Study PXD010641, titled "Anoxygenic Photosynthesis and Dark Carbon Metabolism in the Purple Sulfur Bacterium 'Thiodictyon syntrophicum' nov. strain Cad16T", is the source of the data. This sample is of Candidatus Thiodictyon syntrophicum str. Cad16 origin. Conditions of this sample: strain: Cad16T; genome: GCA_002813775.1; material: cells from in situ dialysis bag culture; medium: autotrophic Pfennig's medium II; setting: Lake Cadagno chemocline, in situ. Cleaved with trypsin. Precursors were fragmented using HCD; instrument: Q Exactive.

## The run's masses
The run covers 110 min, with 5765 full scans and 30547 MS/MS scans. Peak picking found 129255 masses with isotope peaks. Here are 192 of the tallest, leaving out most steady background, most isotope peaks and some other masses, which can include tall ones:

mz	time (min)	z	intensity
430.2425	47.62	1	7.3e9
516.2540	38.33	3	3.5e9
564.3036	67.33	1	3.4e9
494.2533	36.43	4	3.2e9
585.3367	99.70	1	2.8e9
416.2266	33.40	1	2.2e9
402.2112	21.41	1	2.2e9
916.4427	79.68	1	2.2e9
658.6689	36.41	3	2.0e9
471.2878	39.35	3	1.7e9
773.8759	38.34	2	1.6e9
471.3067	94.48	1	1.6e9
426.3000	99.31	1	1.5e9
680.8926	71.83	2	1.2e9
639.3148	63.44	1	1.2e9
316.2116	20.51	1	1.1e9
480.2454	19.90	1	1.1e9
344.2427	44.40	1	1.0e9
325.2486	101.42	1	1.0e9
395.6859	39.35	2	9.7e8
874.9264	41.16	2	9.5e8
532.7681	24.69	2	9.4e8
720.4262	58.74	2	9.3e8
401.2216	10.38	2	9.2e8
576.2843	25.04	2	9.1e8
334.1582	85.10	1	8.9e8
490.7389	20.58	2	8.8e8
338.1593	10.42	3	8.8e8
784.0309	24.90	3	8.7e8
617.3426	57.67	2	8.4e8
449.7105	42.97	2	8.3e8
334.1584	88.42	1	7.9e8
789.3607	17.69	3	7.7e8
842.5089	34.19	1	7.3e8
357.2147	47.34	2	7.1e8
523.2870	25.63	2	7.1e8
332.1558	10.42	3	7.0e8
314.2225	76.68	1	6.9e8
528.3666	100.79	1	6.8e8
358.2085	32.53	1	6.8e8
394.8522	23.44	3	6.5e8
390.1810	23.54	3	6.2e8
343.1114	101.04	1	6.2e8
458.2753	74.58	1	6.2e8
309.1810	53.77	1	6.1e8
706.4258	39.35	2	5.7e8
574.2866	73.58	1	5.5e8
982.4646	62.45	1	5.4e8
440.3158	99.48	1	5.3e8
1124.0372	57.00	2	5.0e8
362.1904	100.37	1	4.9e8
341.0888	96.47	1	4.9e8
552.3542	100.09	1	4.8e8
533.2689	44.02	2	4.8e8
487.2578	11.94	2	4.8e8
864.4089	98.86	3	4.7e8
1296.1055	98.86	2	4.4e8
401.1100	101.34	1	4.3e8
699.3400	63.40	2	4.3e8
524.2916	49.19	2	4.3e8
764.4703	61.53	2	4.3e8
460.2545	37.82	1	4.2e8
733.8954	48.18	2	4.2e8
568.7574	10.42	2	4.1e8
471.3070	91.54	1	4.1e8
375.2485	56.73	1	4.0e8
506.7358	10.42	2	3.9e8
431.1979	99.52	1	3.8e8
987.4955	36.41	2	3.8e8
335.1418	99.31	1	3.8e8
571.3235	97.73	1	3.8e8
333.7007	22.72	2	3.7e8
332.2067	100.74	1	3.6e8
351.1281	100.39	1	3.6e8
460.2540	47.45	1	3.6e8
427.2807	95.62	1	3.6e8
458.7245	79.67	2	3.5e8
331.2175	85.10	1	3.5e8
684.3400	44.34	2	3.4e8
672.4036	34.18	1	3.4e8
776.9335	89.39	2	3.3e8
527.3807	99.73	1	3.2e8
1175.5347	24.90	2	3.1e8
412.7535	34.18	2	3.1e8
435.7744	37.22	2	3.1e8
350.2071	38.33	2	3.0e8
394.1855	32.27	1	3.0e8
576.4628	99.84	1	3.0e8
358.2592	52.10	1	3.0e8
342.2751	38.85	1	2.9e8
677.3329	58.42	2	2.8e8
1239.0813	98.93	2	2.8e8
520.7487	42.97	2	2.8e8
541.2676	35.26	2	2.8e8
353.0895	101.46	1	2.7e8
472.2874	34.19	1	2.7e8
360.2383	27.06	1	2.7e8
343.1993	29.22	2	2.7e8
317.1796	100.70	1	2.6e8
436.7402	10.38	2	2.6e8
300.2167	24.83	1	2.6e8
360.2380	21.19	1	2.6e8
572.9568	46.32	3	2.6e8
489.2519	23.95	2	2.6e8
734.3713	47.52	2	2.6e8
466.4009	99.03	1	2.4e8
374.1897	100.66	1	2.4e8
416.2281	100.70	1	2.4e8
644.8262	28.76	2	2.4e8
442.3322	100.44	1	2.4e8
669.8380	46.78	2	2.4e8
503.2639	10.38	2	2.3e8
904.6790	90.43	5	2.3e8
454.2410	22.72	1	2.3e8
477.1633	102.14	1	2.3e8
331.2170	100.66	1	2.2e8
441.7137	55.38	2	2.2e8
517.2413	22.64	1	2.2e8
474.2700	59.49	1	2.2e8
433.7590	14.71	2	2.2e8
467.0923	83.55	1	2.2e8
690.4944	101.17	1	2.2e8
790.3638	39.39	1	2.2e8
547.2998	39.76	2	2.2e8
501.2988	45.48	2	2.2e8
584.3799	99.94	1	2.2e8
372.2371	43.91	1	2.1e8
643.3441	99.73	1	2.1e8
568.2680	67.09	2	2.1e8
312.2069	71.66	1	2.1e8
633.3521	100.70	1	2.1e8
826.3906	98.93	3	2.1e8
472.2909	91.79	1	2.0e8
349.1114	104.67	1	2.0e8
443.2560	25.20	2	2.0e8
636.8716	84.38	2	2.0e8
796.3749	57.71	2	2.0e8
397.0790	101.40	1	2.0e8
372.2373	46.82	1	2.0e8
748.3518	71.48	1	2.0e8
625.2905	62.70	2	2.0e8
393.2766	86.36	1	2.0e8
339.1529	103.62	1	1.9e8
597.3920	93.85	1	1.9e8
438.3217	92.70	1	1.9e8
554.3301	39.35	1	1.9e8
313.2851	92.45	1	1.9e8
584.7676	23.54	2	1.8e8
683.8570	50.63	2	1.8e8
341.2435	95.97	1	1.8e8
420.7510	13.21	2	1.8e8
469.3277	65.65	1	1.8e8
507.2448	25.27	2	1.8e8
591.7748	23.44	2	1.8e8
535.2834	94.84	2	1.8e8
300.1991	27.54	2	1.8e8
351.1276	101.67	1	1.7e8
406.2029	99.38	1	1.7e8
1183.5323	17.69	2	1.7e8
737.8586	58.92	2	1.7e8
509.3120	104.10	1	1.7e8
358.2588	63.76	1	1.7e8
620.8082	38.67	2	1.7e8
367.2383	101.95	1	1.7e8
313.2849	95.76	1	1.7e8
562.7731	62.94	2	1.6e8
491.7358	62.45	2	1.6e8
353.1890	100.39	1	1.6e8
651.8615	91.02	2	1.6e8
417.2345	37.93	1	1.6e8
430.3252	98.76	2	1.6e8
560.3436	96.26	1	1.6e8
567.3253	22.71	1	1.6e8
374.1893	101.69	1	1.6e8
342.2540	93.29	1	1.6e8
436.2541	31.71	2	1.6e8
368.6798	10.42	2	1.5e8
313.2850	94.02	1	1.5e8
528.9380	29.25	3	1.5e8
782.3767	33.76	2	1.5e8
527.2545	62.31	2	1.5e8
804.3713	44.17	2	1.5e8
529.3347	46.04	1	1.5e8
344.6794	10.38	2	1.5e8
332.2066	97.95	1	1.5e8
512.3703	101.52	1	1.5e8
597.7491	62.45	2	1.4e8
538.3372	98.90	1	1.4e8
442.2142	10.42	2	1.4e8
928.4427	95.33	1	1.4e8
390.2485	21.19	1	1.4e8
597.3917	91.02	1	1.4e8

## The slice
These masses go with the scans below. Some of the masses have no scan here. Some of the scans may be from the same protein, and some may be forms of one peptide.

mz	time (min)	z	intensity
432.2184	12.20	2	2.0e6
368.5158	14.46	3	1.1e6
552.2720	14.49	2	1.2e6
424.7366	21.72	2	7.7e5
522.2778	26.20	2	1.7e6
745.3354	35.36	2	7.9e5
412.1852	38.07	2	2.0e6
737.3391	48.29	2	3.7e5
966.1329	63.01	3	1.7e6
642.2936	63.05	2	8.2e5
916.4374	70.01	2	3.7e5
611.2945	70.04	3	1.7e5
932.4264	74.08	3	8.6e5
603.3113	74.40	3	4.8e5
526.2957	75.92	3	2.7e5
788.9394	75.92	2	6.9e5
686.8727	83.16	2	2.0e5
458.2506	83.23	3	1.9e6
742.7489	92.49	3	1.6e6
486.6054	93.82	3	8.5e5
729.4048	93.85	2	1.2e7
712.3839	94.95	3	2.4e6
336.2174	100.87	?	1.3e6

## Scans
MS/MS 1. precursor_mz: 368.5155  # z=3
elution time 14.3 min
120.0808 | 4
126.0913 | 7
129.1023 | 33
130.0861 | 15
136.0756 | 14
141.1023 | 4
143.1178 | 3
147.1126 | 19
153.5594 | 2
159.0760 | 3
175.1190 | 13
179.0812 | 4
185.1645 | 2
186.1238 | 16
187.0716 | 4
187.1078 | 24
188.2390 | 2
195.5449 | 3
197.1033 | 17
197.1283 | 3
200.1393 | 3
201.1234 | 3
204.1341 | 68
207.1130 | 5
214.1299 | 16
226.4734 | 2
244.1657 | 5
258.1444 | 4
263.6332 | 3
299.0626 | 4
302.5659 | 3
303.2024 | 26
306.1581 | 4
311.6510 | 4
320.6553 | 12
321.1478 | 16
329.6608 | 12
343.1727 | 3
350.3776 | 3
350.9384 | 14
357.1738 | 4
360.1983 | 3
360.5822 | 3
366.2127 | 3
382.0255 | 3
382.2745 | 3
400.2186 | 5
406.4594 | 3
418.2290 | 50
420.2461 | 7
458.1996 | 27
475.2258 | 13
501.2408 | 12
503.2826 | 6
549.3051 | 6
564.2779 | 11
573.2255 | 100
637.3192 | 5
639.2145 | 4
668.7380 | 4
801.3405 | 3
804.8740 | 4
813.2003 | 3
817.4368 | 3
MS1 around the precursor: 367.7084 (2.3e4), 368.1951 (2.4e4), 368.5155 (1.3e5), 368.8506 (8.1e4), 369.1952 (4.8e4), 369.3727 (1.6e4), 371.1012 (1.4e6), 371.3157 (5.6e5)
Peak annotations: 129.10 -> y1-18, 130.09 -> y1-17, 147.11 -> y1, 186.12 -> y2-18, 187.11 -> y2-17, 197.10 -> b2-17, 204.13 -> y2, 214.13 -> b2, 303.20 -> y3, 343.17 -> b3, 400.22 -> y4-18, 418.23 -> y4, 458.20 -> b4, 573.23 -> b5, 801.34 -> b7
Peptide call: GREDDLDVGK (very high, 99%)
Source protein: Peptidase C14 (THSYN_00750, A0A2K8U2I8, Candidatus Thiodictyon)

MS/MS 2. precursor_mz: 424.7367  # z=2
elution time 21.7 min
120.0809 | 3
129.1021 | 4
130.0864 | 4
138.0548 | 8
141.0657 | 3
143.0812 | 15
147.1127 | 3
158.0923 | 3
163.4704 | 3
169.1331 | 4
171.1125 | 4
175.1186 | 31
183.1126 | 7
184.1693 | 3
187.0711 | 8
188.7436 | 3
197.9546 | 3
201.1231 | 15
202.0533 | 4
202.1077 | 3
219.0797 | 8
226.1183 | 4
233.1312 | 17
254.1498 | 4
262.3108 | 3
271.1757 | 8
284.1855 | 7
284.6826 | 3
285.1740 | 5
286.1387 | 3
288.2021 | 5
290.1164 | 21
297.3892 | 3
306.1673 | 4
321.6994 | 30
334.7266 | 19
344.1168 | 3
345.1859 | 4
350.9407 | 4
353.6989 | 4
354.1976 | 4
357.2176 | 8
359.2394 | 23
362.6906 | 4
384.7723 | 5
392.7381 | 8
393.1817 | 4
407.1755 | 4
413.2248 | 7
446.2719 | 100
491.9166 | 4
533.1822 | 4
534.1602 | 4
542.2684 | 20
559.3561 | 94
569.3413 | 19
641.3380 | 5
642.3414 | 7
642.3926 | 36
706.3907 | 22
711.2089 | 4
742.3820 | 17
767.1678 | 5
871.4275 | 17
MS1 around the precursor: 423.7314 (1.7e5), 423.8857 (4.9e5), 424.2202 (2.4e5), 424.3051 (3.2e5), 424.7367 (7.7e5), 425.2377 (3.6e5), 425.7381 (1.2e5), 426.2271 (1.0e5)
Peak annotations: 143.08 -> b2, 158.09 -> y1-17, 175.12 -> y1, 183.11 -> int(IS-18), 201.12 -> int(IS), 219.08 -> int(AM(+15.99)), 226.12 -> b3-64, 271.18 -> y2-17, 288.20 -> y2, 290.12 -> b3, 321.70 -> y6-64^2, 345.19 -> y6-17^2, 353.70 -> y6^2, 359.24 -> y3, 392.74 -> precursor-64^2, 446.27 -> y4, 559.36 -> y5, 642.39 -> y6-64, 706.39 -> y6
Peptide call: AAM(+15.99)ISAIR (very high, 99%)
Source protein: Peptidase C14 (THSYN_00750, A0A2K8U2I8, Candidatus Thiodictyon)

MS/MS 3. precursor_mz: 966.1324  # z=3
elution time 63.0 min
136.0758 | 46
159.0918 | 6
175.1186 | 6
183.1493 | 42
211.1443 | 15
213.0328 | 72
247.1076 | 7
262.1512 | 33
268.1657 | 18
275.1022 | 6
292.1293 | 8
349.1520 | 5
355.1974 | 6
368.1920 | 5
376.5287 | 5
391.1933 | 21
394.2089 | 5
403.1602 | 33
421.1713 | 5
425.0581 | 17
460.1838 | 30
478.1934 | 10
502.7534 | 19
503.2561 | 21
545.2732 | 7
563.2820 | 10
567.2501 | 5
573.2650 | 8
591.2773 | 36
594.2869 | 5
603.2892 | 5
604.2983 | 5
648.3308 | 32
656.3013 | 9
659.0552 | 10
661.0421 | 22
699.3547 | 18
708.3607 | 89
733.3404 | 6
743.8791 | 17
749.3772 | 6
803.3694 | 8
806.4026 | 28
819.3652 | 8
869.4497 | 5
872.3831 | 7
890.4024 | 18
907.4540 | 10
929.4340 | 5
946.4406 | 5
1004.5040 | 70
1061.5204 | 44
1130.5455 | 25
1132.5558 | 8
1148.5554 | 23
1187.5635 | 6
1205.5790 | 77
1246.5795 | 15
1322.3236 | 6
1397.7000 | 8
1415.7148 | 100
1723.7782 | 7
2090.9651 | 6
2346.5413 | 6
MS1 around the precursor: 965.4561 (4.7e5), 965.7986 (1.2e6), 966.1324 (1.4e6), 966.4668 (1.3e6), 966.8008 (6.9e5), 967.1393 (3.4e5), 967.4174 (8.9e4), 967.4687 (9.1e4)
Peak annotations: 136.08 -> Y immonium, 175.12 -> y1, 183.15 -> int(PI-28), 211.14 -> int(PI), 262.15 -> y2, 268.17 -> int(PIG), 275.10 -> b2-18, 292.13 -> int(YQ), 349.15 -> int(YQG), 355.20 -> int(GISP), 391.19 -> y3, 403.16 -> b3-18, 421.17 -> b3, 460.18 -> b4-18, 478.19 -> b4, 502.75 -> y10^2, 503.26 -> y10^2 iso1, 563.28 -> a5, 573.27 -> b5-18, 591.28 -> b5, 594.29 -> y13-18^2, 603.29 -> y13^2, 648.33 -> y6, 699.35 -> y15-18^2, 708.36 -> y15^2, 743.88 -> y16^2, 749.38 -> y7, 806.40 -> y8, 872.38 -> b8-17, 907.45 -> y9, 1004.50 -> y10, 1061.52 -> y11, 1130.55 -> y12-18, 1148.56 -> y12, 1187.56 -> y13-18, 1205.58 -> y13, 1246.58 -> b13, 1397.70 -> y15-18, 1415.71 -> y15
Peptide call: EYQGISPNGATGAYAPIGSGPTGTGTVESR selected as M+1 (very high, 98%)
Source protein: Long-chain fatty acid transport protein (THSYN_05600, A0A2K8U4F9, Candidatus Thiodictyon)

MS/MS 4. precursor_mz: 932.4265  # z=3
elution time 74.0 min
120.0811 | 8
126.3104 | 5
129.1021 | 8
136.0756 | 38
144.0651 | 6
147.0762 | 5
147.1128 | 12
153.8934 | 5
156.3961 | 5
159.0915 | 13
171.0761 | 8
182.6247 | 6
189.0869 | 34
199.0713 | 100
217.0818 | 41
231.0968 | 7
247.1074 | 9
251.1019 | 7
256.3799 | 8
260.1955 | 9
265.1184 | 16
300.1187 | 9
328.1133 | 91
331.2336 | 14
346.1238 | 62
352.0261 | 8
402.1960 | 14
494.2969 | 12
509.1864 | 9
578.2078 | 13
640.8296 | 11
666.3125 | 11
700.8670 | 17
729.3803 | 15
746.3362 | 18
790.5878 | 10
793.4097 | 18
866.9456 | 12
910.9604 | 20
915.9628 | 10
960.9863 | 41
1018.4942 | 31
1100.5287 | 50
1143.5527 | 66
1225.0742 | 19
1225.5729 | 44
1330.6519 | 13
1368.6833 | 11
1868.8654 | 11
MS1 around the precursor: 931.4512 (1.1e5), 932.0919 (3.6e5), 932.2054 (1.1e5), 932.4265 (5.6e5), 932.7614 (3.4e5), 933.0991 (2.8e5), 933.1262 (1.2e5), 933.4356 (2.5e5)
Peak annotations: 120.08 -> F immonium, 129.10 -> y1-18, 136.08 -> Y immonium, 147.11 -> y1, 189.09 -> a2, 199.07 -> b2-18, 217.08 -> b2, 231.10 -> int(TE), 247.11 -> int(TY-18), 251.10 -> int(YS), 260.20 -> y2, 265.12 -> int(TY), 328.11 -> b3-18, 331.23 -> y3, 346.12 -> b3, 494.30 -> y4, 509.19 -> b4, 578.21 -> b5-18, 700.87 -> y12^2, 729.38 -> y13^2, 793.41 -> y14^2, 866.95 -> y15^2, 960.99 -> y17^2, 1018.49 -> y18^2, 1143.55 -> y20^2, 1225.07 -> y21^2, 1225.57 -> y21^2 iso1
Peptide call: DTEYSYDTSFQGRPNGAFTYYALK selected as M+1 (very high, 99%)
Source protein: Peptidase C14 (THSYN_00750, A0A2K8U2I8, Candidatus Thiodictyon)

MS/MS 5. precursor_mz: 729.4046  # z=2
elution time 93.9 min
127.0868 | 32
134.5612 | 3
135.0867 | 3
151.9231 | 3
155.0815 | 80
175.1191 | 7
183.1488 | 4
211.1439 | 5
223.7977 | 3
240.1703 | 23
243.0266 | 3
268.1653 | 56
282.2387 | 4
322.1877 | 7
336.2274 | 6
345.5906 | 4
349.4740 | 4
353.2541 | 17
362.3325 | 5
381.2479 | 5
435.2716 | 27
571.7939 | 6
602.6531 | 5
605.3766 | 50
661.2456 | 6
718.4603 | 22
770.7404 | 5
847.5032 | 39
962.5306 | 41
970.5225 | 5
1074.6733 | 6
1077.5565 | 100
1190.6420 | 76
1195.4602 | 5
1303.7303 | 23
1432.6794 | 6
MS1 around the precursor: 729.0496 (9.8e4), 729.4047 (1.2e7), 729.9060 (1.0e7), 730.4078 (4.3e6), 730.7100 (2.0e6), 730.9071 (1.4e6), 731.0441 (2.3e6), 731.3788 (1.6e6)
Peak annotations: 127.09 -> a2, 155.08 -> b2, 175.12 -> y1, 183.15 -> int(PL-28), 211.14 -> int(PL), 240.17 -> a3, 268.17 -> b3, 322.19 -> y2, 353.25 -> a4, 381.25 -> b4, 435.27 -> y3, 605.38 -> y5, 718.46 -> y6, 847.50 -> y7, 962.53 -> y8, 1077.56 -> y9, 1190.64 -> y10, 1303.73 -> y11
Peptide call: GPLLDDEIGILFR (very high, 99%)
Source protein: Peptidase C14 (THSYN_00750, A0A2K8U2I8, Candidatus Thiodictyon)

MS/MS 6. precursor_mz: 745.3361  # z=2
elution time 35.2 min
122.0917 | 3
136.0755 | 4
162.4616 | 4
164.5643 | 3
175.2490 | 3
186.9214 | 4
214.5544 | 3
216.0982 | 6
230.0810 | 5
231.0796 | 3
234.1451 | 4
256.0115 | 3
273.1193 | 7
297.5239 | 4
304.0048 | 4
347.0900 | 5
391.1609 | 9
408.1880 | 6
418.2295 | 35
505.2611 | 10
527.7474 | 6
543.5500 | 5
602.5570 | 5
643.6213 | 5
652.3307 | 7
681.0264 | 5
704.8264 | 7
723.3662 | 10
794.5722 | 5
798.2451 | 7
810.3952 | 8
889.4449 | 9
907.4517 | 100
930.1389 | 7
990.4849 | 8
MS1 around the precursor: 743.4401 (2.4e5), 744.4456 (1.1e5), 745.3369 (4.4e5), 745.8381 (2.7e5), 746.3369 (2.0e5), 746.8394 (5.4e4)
Peak annotations: 136.08 -> Y immonium, 216.10 -> b2, 234.15 -> y2, 273.12 -> b3, 418.23 -> y4, 505.26 -> y5, 527.75 -> y10^2, 652.33 -> y6, 723.37 -> y7, 810.40 -> y8, 889.44 -> y9-18, 907.45 -> y9, 990.48 -> y10-64
Peptide call: TNGYM(+15.99)PSAFSPSSK (very high, 99%)
Source protein: Long-chain fatty acid transport protein (THSYN_05600, A0A2K8U4F9, Candidatus Thiodictyon)

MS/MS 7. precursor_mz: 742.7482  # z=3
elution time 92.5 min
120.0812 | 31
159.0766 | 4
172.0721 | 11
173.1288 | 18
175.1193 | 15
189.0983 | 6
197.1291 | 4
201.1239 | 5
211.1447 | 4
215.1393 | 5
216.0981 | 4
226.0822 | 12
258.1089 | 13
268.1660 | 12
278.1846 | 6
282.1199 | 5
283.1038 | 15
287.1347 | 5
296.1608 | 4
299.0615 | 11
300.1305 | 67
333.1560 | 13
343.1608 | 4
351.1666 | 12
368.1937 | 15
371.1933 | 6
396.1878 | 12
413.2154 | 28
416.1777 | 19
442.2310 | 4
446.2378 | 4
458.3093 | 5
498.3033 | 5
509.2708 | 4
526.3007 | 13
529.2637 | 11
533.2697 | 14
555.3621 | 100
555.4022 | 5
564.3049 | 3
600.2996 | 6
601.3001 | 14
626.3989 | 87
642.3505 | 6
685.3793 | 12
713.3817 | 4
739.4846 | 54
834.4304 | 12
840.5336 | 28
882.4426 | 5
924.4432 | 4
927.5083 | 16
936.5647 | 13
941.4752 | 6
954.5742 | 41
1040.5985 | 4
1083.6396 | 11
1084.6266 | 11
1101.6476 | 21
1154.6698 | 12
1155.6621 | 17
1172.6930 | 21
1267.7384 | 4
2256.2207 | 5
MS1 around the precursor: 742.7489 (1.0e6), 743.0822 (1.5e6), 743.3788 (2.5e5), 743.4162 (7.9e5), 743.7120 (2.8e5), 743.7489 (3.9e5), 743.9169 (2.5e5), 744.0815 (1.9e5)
Peak annotations: 120.08 -> F immonium, 159.08 -> int(SA), 172.07 -> b2, 173.13 -> int(IS-28), 175.12 -> y1, 197.13 -> int(TL-18), 201.12 -> int(IS), 215.14 -> int(TL), 216.10 -> int(NT), 258.11 -> int(QE), 268.17 -> int(PAV), 278.18 -> y5^2, 282.12 -> b3-18, 283.10 -> b3-17, 287.13 -> int(SAQ), 300.13 -> b3, 333.16 -> int(AFN), 371.19 -> int(QEI), 396.19 -> b4-17, 413.22 -> b4, 416.18 -> int(SAQE), 442.23 -> int(AQEI), 446.24 -> int(IAFN), 458.31 -> y4, 498.30 -> a5, 509.27 -> b5-17, 526.30 -> b5, 555.36 -> y5, 626.40 -> y6, 739.48 -> y7, 840.53 -> y8, 924.44 -> b9-17, 936.56 -> y9-18, 941.48 -> b9, 954.57 -> y9, 1083.64 -> y10-18, 1084.63 -> y10-17, 1101.65 -> y10, 1154.67 -> y11-18, 1155.66 -> y11-17
Peptide call: GNQIISAQEIAFNTLAPAVIR (very high, 99%)
Source protein: Long-chain fatty acid transport protein (THSYN_05600, A0A2K8U4F9, Candidatus Thiodictyon)

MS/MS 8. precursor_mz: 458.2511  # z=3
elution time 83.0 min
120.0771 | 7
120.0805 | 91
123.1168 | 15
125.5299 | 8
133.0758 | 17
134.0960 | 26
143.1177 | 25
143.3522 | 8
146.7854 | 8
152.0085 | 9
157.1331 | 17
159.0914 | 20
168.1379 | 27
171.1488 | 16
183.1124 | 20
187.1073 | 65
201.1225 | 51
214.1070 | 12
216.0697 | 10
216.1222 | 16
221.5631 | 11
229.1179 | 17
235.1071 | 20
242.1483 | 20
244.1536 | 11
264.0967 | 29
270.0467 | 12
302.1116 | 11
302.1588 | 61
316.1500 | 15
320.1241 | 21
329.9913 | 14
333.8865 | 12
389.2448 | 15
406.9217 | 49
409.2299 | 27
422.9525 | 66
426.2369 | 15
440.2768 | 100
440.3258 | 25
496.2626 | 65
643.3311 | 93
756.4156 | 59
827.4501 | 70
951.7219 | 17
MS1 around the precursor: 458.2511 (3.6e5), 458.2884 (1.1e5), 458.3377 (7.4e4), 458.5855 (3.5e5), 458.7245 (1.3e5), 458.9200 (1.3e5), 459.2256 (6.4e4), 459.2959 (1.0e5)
Peak annotations: 120.08 -> F immonium, 201.12 -> a2, 229.12 -> b2, 242.15 -> int(GLA), 320.12 -> int(DFG), 409.23 -> y3, 496.26 -> y4, 643.33 -> y5, 756.42 -> y6, 827.45 -> y7
Peptide call: LDFGLALFSPHR (very high, 99%)
Source protein: Long-chain fatty acid transport protein (THSYN_05600, A0A2K8U4F9, Candidatus Thiodictyon)

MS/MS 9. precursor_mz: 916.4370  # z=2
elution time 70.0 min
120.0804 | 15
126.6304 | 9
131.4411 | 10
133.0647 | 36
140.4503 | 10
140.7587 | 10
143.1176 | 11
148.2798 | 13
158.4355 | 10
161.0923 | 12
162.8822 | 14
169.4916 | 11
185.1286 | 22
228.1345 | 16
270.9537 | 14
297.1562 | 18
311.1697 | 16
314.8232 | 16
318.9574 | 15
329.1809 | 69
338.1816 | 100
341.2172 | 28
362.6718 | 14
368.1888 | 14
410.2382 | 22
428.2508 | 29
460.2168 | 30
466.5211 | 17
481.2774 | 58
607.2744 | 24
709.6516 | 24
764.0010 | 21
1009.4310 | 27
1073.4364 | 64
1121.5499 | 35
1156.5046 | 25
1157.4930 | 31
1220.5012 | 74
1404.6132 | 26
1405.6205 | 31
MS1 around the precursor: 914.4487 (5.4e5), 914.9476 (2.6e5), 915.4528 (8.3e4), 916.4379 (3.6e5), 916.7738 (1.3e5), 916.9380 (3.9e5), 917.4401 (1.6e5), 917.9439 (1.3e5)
Peak annotations: 120.08 -> F immonium, 185.13 -> int(AI), 228.13 -> int(GVA), 311.17 -> b4-18, 329.18 -> b4, 338.18 -> y2, 341.22 -> int(AIGV), 410.24 -> b5-18, 428.25 -> b5, 481.28 -> b6-18, 1009.43 -> y10-64, 1073.44 -> y10, 1156.50 -> y11-64, 1220.50 -> y11, 1404.61 -> y13, 1405.62 -> y13 iso1
Peptide call: SAIGVALFGNGGM(+15.99)STDYR (high, 90%)
Source protein: Long-chain fatty acid transport protein (THSYN_05600, A0A2K8U4F9, Candidatus Thiodictyon)

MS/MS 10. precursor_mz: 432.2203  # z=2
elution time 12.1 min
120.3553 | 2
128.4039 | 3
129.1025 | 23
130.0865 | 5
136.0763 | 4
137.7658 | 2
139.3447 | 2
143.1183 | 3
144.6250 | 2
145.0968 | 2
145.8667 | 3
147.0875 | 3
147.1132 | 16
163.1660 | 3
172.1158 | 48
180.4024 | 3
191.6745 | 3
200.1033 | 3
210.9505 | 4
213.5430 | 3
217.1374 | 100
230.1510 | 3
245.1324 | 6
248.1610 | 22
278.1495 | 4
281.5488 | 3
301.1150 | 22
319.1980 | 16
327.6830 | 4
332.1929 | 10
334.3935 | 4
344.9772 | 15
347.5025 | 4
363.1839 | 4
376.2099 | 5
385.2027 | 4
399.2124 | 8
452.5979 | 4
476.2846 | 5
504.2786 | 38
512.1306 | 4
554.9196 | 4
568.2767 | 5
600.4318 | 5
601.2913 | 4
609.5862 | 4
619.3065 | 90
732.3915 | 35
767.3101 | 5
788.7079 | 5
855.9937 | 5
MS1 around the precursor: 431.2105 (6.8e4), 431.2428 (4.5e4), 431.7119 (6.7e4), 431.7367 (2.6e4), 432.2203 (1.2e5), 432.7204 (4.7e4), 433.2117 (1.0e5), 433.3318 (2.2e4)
Peak annotations: 129.10 -> y1-18, 130.09 -> y1-17, 147.11 -> y1, 200.10 -> int(QA), 217.14 -> a2, 230.15 -> y2-18, 245.13 -> b2, 248.16 -> y2, 301.12 -> int(DGQ), 319.20 -> y3, 504.28 -> y5, 601.29 -> y6-18, 619.31 -> y6, 732.39 -> y7
Peptide call: MLDGQATK (very high, 99%)
Source protein: Peptidase C14 (THSYN_00750, A0A2K8U2I8, Candidatus Thiodictyon)

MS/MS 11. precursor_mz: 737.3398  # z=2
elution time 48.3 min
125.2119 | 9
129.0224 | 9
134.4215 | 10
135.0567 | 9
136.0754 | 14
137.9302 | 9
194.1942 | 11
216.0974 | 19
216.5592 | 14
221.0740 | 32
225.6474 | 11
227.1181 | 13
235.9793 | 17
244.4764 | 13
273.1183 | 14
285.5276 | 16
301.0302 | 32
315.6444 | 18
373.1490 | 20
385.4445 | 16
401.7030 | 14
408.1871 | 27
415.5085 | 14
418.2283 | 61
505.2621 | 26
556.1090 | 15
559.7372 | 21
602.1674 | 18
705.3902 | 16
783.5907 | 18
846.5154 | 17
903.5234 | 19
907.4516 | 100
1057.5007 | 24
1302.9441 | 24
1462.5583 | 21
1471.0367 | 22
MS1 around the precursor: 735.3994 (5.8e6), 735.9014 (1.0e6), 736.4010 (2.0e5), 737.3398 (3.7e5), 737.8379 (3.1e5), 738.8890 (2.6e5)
Against scan 6, this peptide measures about 15.99 Da lighter. The peaks in common include that scan's b2, b3, y4, y5 and y9.
Peak annotations: 136.08 -> Y immonium, 216.10 -> b2, 273.12 -> b3, 418.23 -> y4, 505.26 -> y5, 907.45 -> y9
Peptide call: TNGYMPSAFSPSSK (high, 90%)
Source protein: Long-chain fatty acid transport protein (THSYN_05600, A0A2K8U4F9, Candidatus Thiodictyon)

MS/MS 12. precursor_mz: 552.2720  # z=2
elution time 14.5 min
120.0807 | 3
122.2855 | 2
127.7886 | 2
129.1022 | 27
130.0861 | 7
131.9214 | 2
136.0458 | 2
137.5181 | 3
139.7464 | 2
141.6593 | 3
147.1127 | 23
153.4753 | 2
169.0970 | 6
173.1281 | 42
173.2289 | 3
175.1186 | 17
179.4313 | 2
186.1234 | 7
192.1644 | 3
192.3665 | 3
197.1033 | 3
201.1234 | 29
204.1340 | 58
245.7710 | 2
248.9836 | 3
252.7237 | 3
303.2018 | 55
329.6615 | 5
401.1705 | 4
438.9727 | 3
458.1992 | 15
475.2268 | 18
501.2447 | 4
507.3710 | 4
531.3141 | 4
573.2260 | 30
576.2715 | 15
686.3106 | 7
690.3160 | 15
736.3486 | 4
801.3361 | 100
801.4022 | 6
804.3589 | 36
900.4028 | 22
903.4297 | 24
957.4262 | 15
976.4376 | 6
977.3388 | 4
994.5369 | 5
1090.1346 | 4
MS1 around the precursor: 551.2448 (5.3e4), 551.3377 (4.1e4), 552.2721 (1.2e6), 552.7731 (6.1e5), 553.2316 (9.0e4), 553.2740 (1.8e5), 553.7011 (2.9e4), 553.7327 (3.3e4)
The same neutral mass as scan 1, at another charge and at about the same time. The peaks in common include scan 1's b4, b5, b7, y1, y2 and y3.
Peak annotations: 129.10 -> y1-18, 130.09 -> y1-17, 147.11 -> y1, 186.12 -> y2-18, 197.10 -> b2-17, 204.13 -> y2, 303.20 -> y3, 401.17 -> b7^2, 458.20 -> b4, 531.31 -> y5, 573.23 -> b5, 686.31 -> b6, 801.34 -> b7, 900.40 -> b8, 957.43 -> b9
Peptide call: GREDDLDVGK (very high, 99%)
Source protein: Peptidase C14 (THSYN_00750, A0A2K8U2I8, Candidatus Thiodictyon)

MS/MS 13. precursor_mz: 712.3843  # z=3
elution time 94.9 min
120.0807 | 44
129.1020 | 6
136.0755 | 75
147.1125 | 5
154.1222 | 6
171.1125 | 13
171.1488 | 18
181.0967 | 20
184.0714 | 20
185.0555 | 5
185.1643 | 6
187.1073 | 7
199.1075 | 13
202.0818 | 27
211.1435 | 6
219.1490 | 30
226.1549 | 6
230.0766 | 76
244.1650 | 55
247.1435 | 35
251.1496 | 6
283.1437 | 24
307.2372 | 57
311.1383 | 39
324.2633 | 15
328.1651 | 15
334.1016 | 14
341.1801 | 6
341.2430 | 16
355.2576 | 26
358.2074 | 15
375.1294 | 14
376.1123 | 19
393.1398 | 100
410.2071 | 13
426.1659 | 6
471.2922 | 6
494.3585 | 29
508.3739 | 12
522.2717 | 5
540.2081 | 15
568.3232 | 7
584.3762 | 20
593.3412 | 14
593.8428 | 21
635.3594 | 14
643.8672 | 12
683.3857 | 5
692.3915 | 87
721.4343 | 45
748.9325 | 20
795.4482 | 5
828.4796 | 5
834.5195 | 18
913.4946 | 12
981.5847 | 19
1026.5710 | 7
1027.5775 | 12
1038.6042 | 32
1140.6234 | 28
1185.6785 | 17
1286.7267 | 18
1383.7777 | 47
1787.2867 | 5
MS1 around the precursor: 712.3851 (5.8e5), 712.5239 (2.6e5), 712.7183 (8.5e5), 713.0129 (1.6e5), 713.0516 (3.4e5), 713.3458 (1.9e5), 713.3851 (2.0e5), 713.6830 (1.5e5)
Peak annotations: 120.08 -> F immonium, 129.10 -> y1-18, 136.08 -> Y immonium, 147.11 -> y1, 171.11 -> int(PT-28), 181.10 -> int(PT-18), 199.11 -> int(PT), 202.08 -> a2, 211.14 -> int(LP), 219.15 -> int(FV-28), 226.15 -> y2-18, 230.08 -> b2, 244.17 -> y2, 247.14 -> int(FV), 251.15 -> int(IH), 283.14 -> int(YF-28), 311.14 -> int(YF), 341.18 -> y3-17, 358.21 -> y3, 375.13 -> b3-18, 376.11 -> b3-17, 393.14 -> b3, 410.21 -> int(YFV), 426.17 -> int(DYF), 471.29 -> y4, 540.21 -> b4, 584.38 -> y5, 593.34 -> y10^2, 643.87 -> y11^2, 683.39 -> y12-18^2, 692.39 -> y12^2, 721.43 -> y6, 748.93 -> y13^2, 834.52 -> y7, 981.58 -> y8, 1038.60 -> y9, 1185.68 -> y10, 1286.73 -> y11, 1383.78 -> y12
Peptide call: NDYFVLPTFGFIHLLNPK (very high, 99%)
Source protein: Long-chain fatty acid transport protein (THSYN_05600, A0A2K8U4F9, Candidatus Thiodictyon)

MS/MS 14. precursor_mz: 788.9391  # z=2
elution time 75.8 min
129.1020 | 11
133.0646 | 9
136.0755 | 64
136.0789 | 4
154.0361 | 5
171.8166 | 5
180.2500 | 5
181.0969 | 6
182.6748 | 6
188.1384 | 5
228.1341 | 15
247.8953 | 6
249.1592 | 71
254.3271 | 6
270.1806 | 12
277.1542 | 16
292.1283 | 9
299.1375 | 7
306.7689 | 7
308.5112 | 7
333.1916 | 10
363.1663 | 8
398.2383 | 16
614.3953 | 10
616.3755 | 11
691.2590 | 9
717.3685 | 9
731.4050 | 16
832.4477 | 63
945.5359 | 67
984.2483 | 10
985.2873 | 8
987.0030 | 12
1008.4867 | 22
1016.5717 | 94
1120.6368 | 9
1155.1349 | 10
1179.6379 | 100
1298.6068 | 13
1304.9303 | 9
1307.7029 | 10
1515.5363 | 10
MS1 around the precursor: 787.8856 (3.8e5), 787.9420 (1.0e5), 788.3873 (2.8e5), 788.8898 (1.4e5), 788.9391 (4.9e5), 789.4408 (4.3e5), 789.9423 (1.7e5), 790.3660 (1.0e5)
Peak annotations: 136.08 -> Y immonium, 228.13 -> int(VQ), 270.18 -> b3, 292.13 -> int(QY), 363.17 -> int(QYA), 398.24 -> b4, 616.38 -> y5, 731.41 -> y6, 832.45 -> y7, 945.54 -> y8, 1016.57 -> y9, 1179.64 -> y10, 1307.70 -> y11
Peptide call: LGVQYALTDNLTLR (very high, 99%)
Source protein: Long-chain fatty acid transport protein (THSYN_05600, A0A2K8U4F9, Candidatus Thiodictyon)

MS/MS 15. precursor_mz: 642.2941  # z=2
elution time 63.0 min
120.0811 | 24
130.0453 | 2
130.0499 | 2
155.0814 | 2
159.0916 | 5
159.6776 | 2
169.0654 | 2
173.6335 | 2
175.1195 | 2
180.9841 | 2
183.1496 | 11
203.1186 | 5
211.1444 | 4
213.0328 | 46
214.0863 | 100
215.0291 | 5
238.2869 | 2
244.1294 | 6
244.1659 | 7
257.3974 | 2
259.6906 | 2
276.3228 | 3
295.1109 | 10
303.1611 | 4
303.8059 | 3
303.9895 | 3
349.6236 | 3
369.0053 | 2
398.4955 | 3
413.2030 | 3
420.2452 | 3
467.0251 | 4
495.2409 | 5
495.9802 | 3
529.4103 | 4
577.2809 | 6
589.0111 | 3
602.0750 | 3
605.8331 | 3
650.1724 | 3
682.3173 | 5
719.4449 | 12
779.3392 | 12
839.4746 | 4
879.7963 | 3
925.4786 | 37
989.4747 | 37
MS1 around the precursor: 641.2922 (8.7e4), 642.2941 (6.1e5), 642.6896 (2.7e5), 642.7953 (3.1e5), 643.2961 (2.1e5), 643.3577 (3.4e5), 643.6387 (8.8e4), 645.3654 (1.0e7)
Peak annotations: 120.08 -> F immonium, 159.09 -> W immonium, 244.17 -> y2, 295.11 -> b2, 413.20 -> int(PLSD), 495.24 -> y8^2, 577.28 -> y4, 779.34 -> y6, 925.48 -> y8-64, 989.47 -> y8
Peptide call: FM(+15.99)PLSDWM(+15.99)PK (high, 90%)
Source protein: Peptidase C14 (THSYN_00750, A0A2K8U2I8, Candidatus Thiodictyon)

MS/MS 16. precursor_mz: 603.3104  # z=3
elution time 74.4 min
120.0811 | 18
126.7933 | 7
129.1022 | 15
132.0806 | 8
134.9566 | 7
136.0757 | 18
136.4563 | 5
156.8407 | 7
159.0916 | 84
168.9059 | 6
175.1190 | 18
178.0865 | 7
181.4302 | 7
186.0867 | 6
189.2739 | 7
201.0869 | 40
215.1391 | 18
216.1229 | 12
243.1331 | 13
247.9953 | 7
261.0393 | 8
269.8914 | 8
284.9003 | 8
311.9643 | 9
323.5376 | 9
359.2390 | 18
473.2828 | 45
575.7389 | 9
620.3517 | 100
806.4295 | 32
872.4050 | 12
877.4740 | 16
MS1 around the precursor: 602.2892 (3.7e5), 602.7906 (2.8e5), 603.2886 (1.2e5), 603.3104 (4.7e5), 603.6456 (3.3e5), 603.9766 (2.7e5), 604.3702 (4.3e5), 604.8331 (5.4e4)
Peak annotations: 120.08 -> F immonium, 136.08 -> Y immonium, 159.09 -> W immonium, 175.12 -> y1, 186.09 -> int(AN), 215.14 -> a2, 243.13 -> b2, 359.24 -> y3, 473.28 -> y4, 620.35 -> y5, 806.43 -> y6, 877.47 -> y7
Peptide call: ELKPANYDAWFNAIR (very high, 99%)
Source protein: Peptidase C14 (THSYN_00750, A0A2K8U2I8, Candidatus Thiodictyon)

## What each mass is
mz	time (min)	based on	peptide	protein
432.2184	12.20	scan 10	MLDGQATK	Peptidase C14 (A0A2K8U2I8)
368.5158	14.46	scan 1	GREDDLDVGK	Peptidase C14 (A0A2K8U2I8)
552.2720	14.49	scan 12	GREDDLDVGK	Peptidase C14 (A0A2K8U2I8)
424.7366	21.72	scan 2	AAM(+15.99)ISAIR	Peptidase C14 (A0A2K8U2I8)
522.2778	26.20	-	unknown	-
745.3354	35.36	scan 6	TNGYM(+15.99)PSAFSPSSK	Long-chain fatty acid transport protein (A0A2K8U4F9)
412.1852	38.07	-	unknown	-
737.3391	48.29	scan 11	TNGYMPSAFSPSSK	Long-chain fatty acid transport protein (A0A2K8U4F9)
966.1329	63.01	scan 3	EYQGISPNGATGAYAPIGSGPTGTGTVESR selected as M+1	Long-chain fatty acid transport protein (A0A2K8U4F9)
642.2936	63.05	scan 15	FM(+15.99)PLSDWM(+15.99)PK	Peptidase C14 (A0A2K8U2I8)
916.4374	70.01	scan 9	SAIGVALFGNGGM(+15.99)STDYR	Long-chain fatty acid transport protein (A0A2K8U4F9)
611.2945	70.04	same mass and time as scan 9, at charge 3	SAIGVALFGNGGM(+15.99)STDYR	Long-chain fatty acid transport protein (A0A2K8U4F9)
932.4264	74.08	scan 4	DTEYSYDTSFQGRPNGAFTYYALK selected as M+1	Peptidase C14 (A0A2K8U2I8)
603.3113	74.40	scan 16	ELKPANYDAWFNAIR	Peptidase C14 (A0A2K8U2I8)
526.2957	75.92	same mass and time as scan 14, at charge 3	LGVQYALTDNLTLR	Long-chain fatty acid transport protein (A0A2K8U4F9)
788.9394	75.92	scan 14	LGVQYALTDNLTLR	Long-chain fatty acid transport protein (A0A2K8U4F9)
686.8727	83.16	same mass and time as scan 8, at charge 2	LDFGLALFSPHR	Long-chain fatty acid transport protein (A0A2K8U4F9)
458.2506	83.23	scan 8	LDFGLALFSPHR	Long-chain fatty acid transport protein (A0A2K8U4F9)
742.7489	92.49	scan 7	GNQIISAQEIAFNTLAPAVIR	Long-chain fatty acid transport protein (A0A2K8U4F9)
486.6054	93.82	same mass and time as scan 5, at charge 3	GPLLDDEIGILFR	Peptidase C14 (A0A2K8U2I8)
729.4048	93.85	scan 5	GPLLDDEIGILFR	Peptidase C14 (A0A2K8U2I8)
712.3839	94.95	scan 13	NDYFVLPTFGFIHLLNPK	Long-chain fatty acid transport protein (A0A2K8U4F9)
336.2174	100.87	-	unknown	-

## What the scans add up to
- Scans 1, 2, 4, 5, 10, 12, 15 and 16: 7 peptides of Peptidase C14 (THSYN_00750, A0A2K8U2I8, Candidatus Thiodictyon). These scans cover residues 44-59, 106-118, 141-150, 155-164, 195-218 and 222-236 of its 263 residues.
- Scans 3, 6, 7, 8, 9, 11, 13 and 14: 7 peptides of Long-chain fatty acid transport protein (THSYN_05600, A0A2K8U4F9, Candidatus Thiodictyon). These scans cover residues 24-37, 68-145, 394-407 and 413-433 of its 492 residues.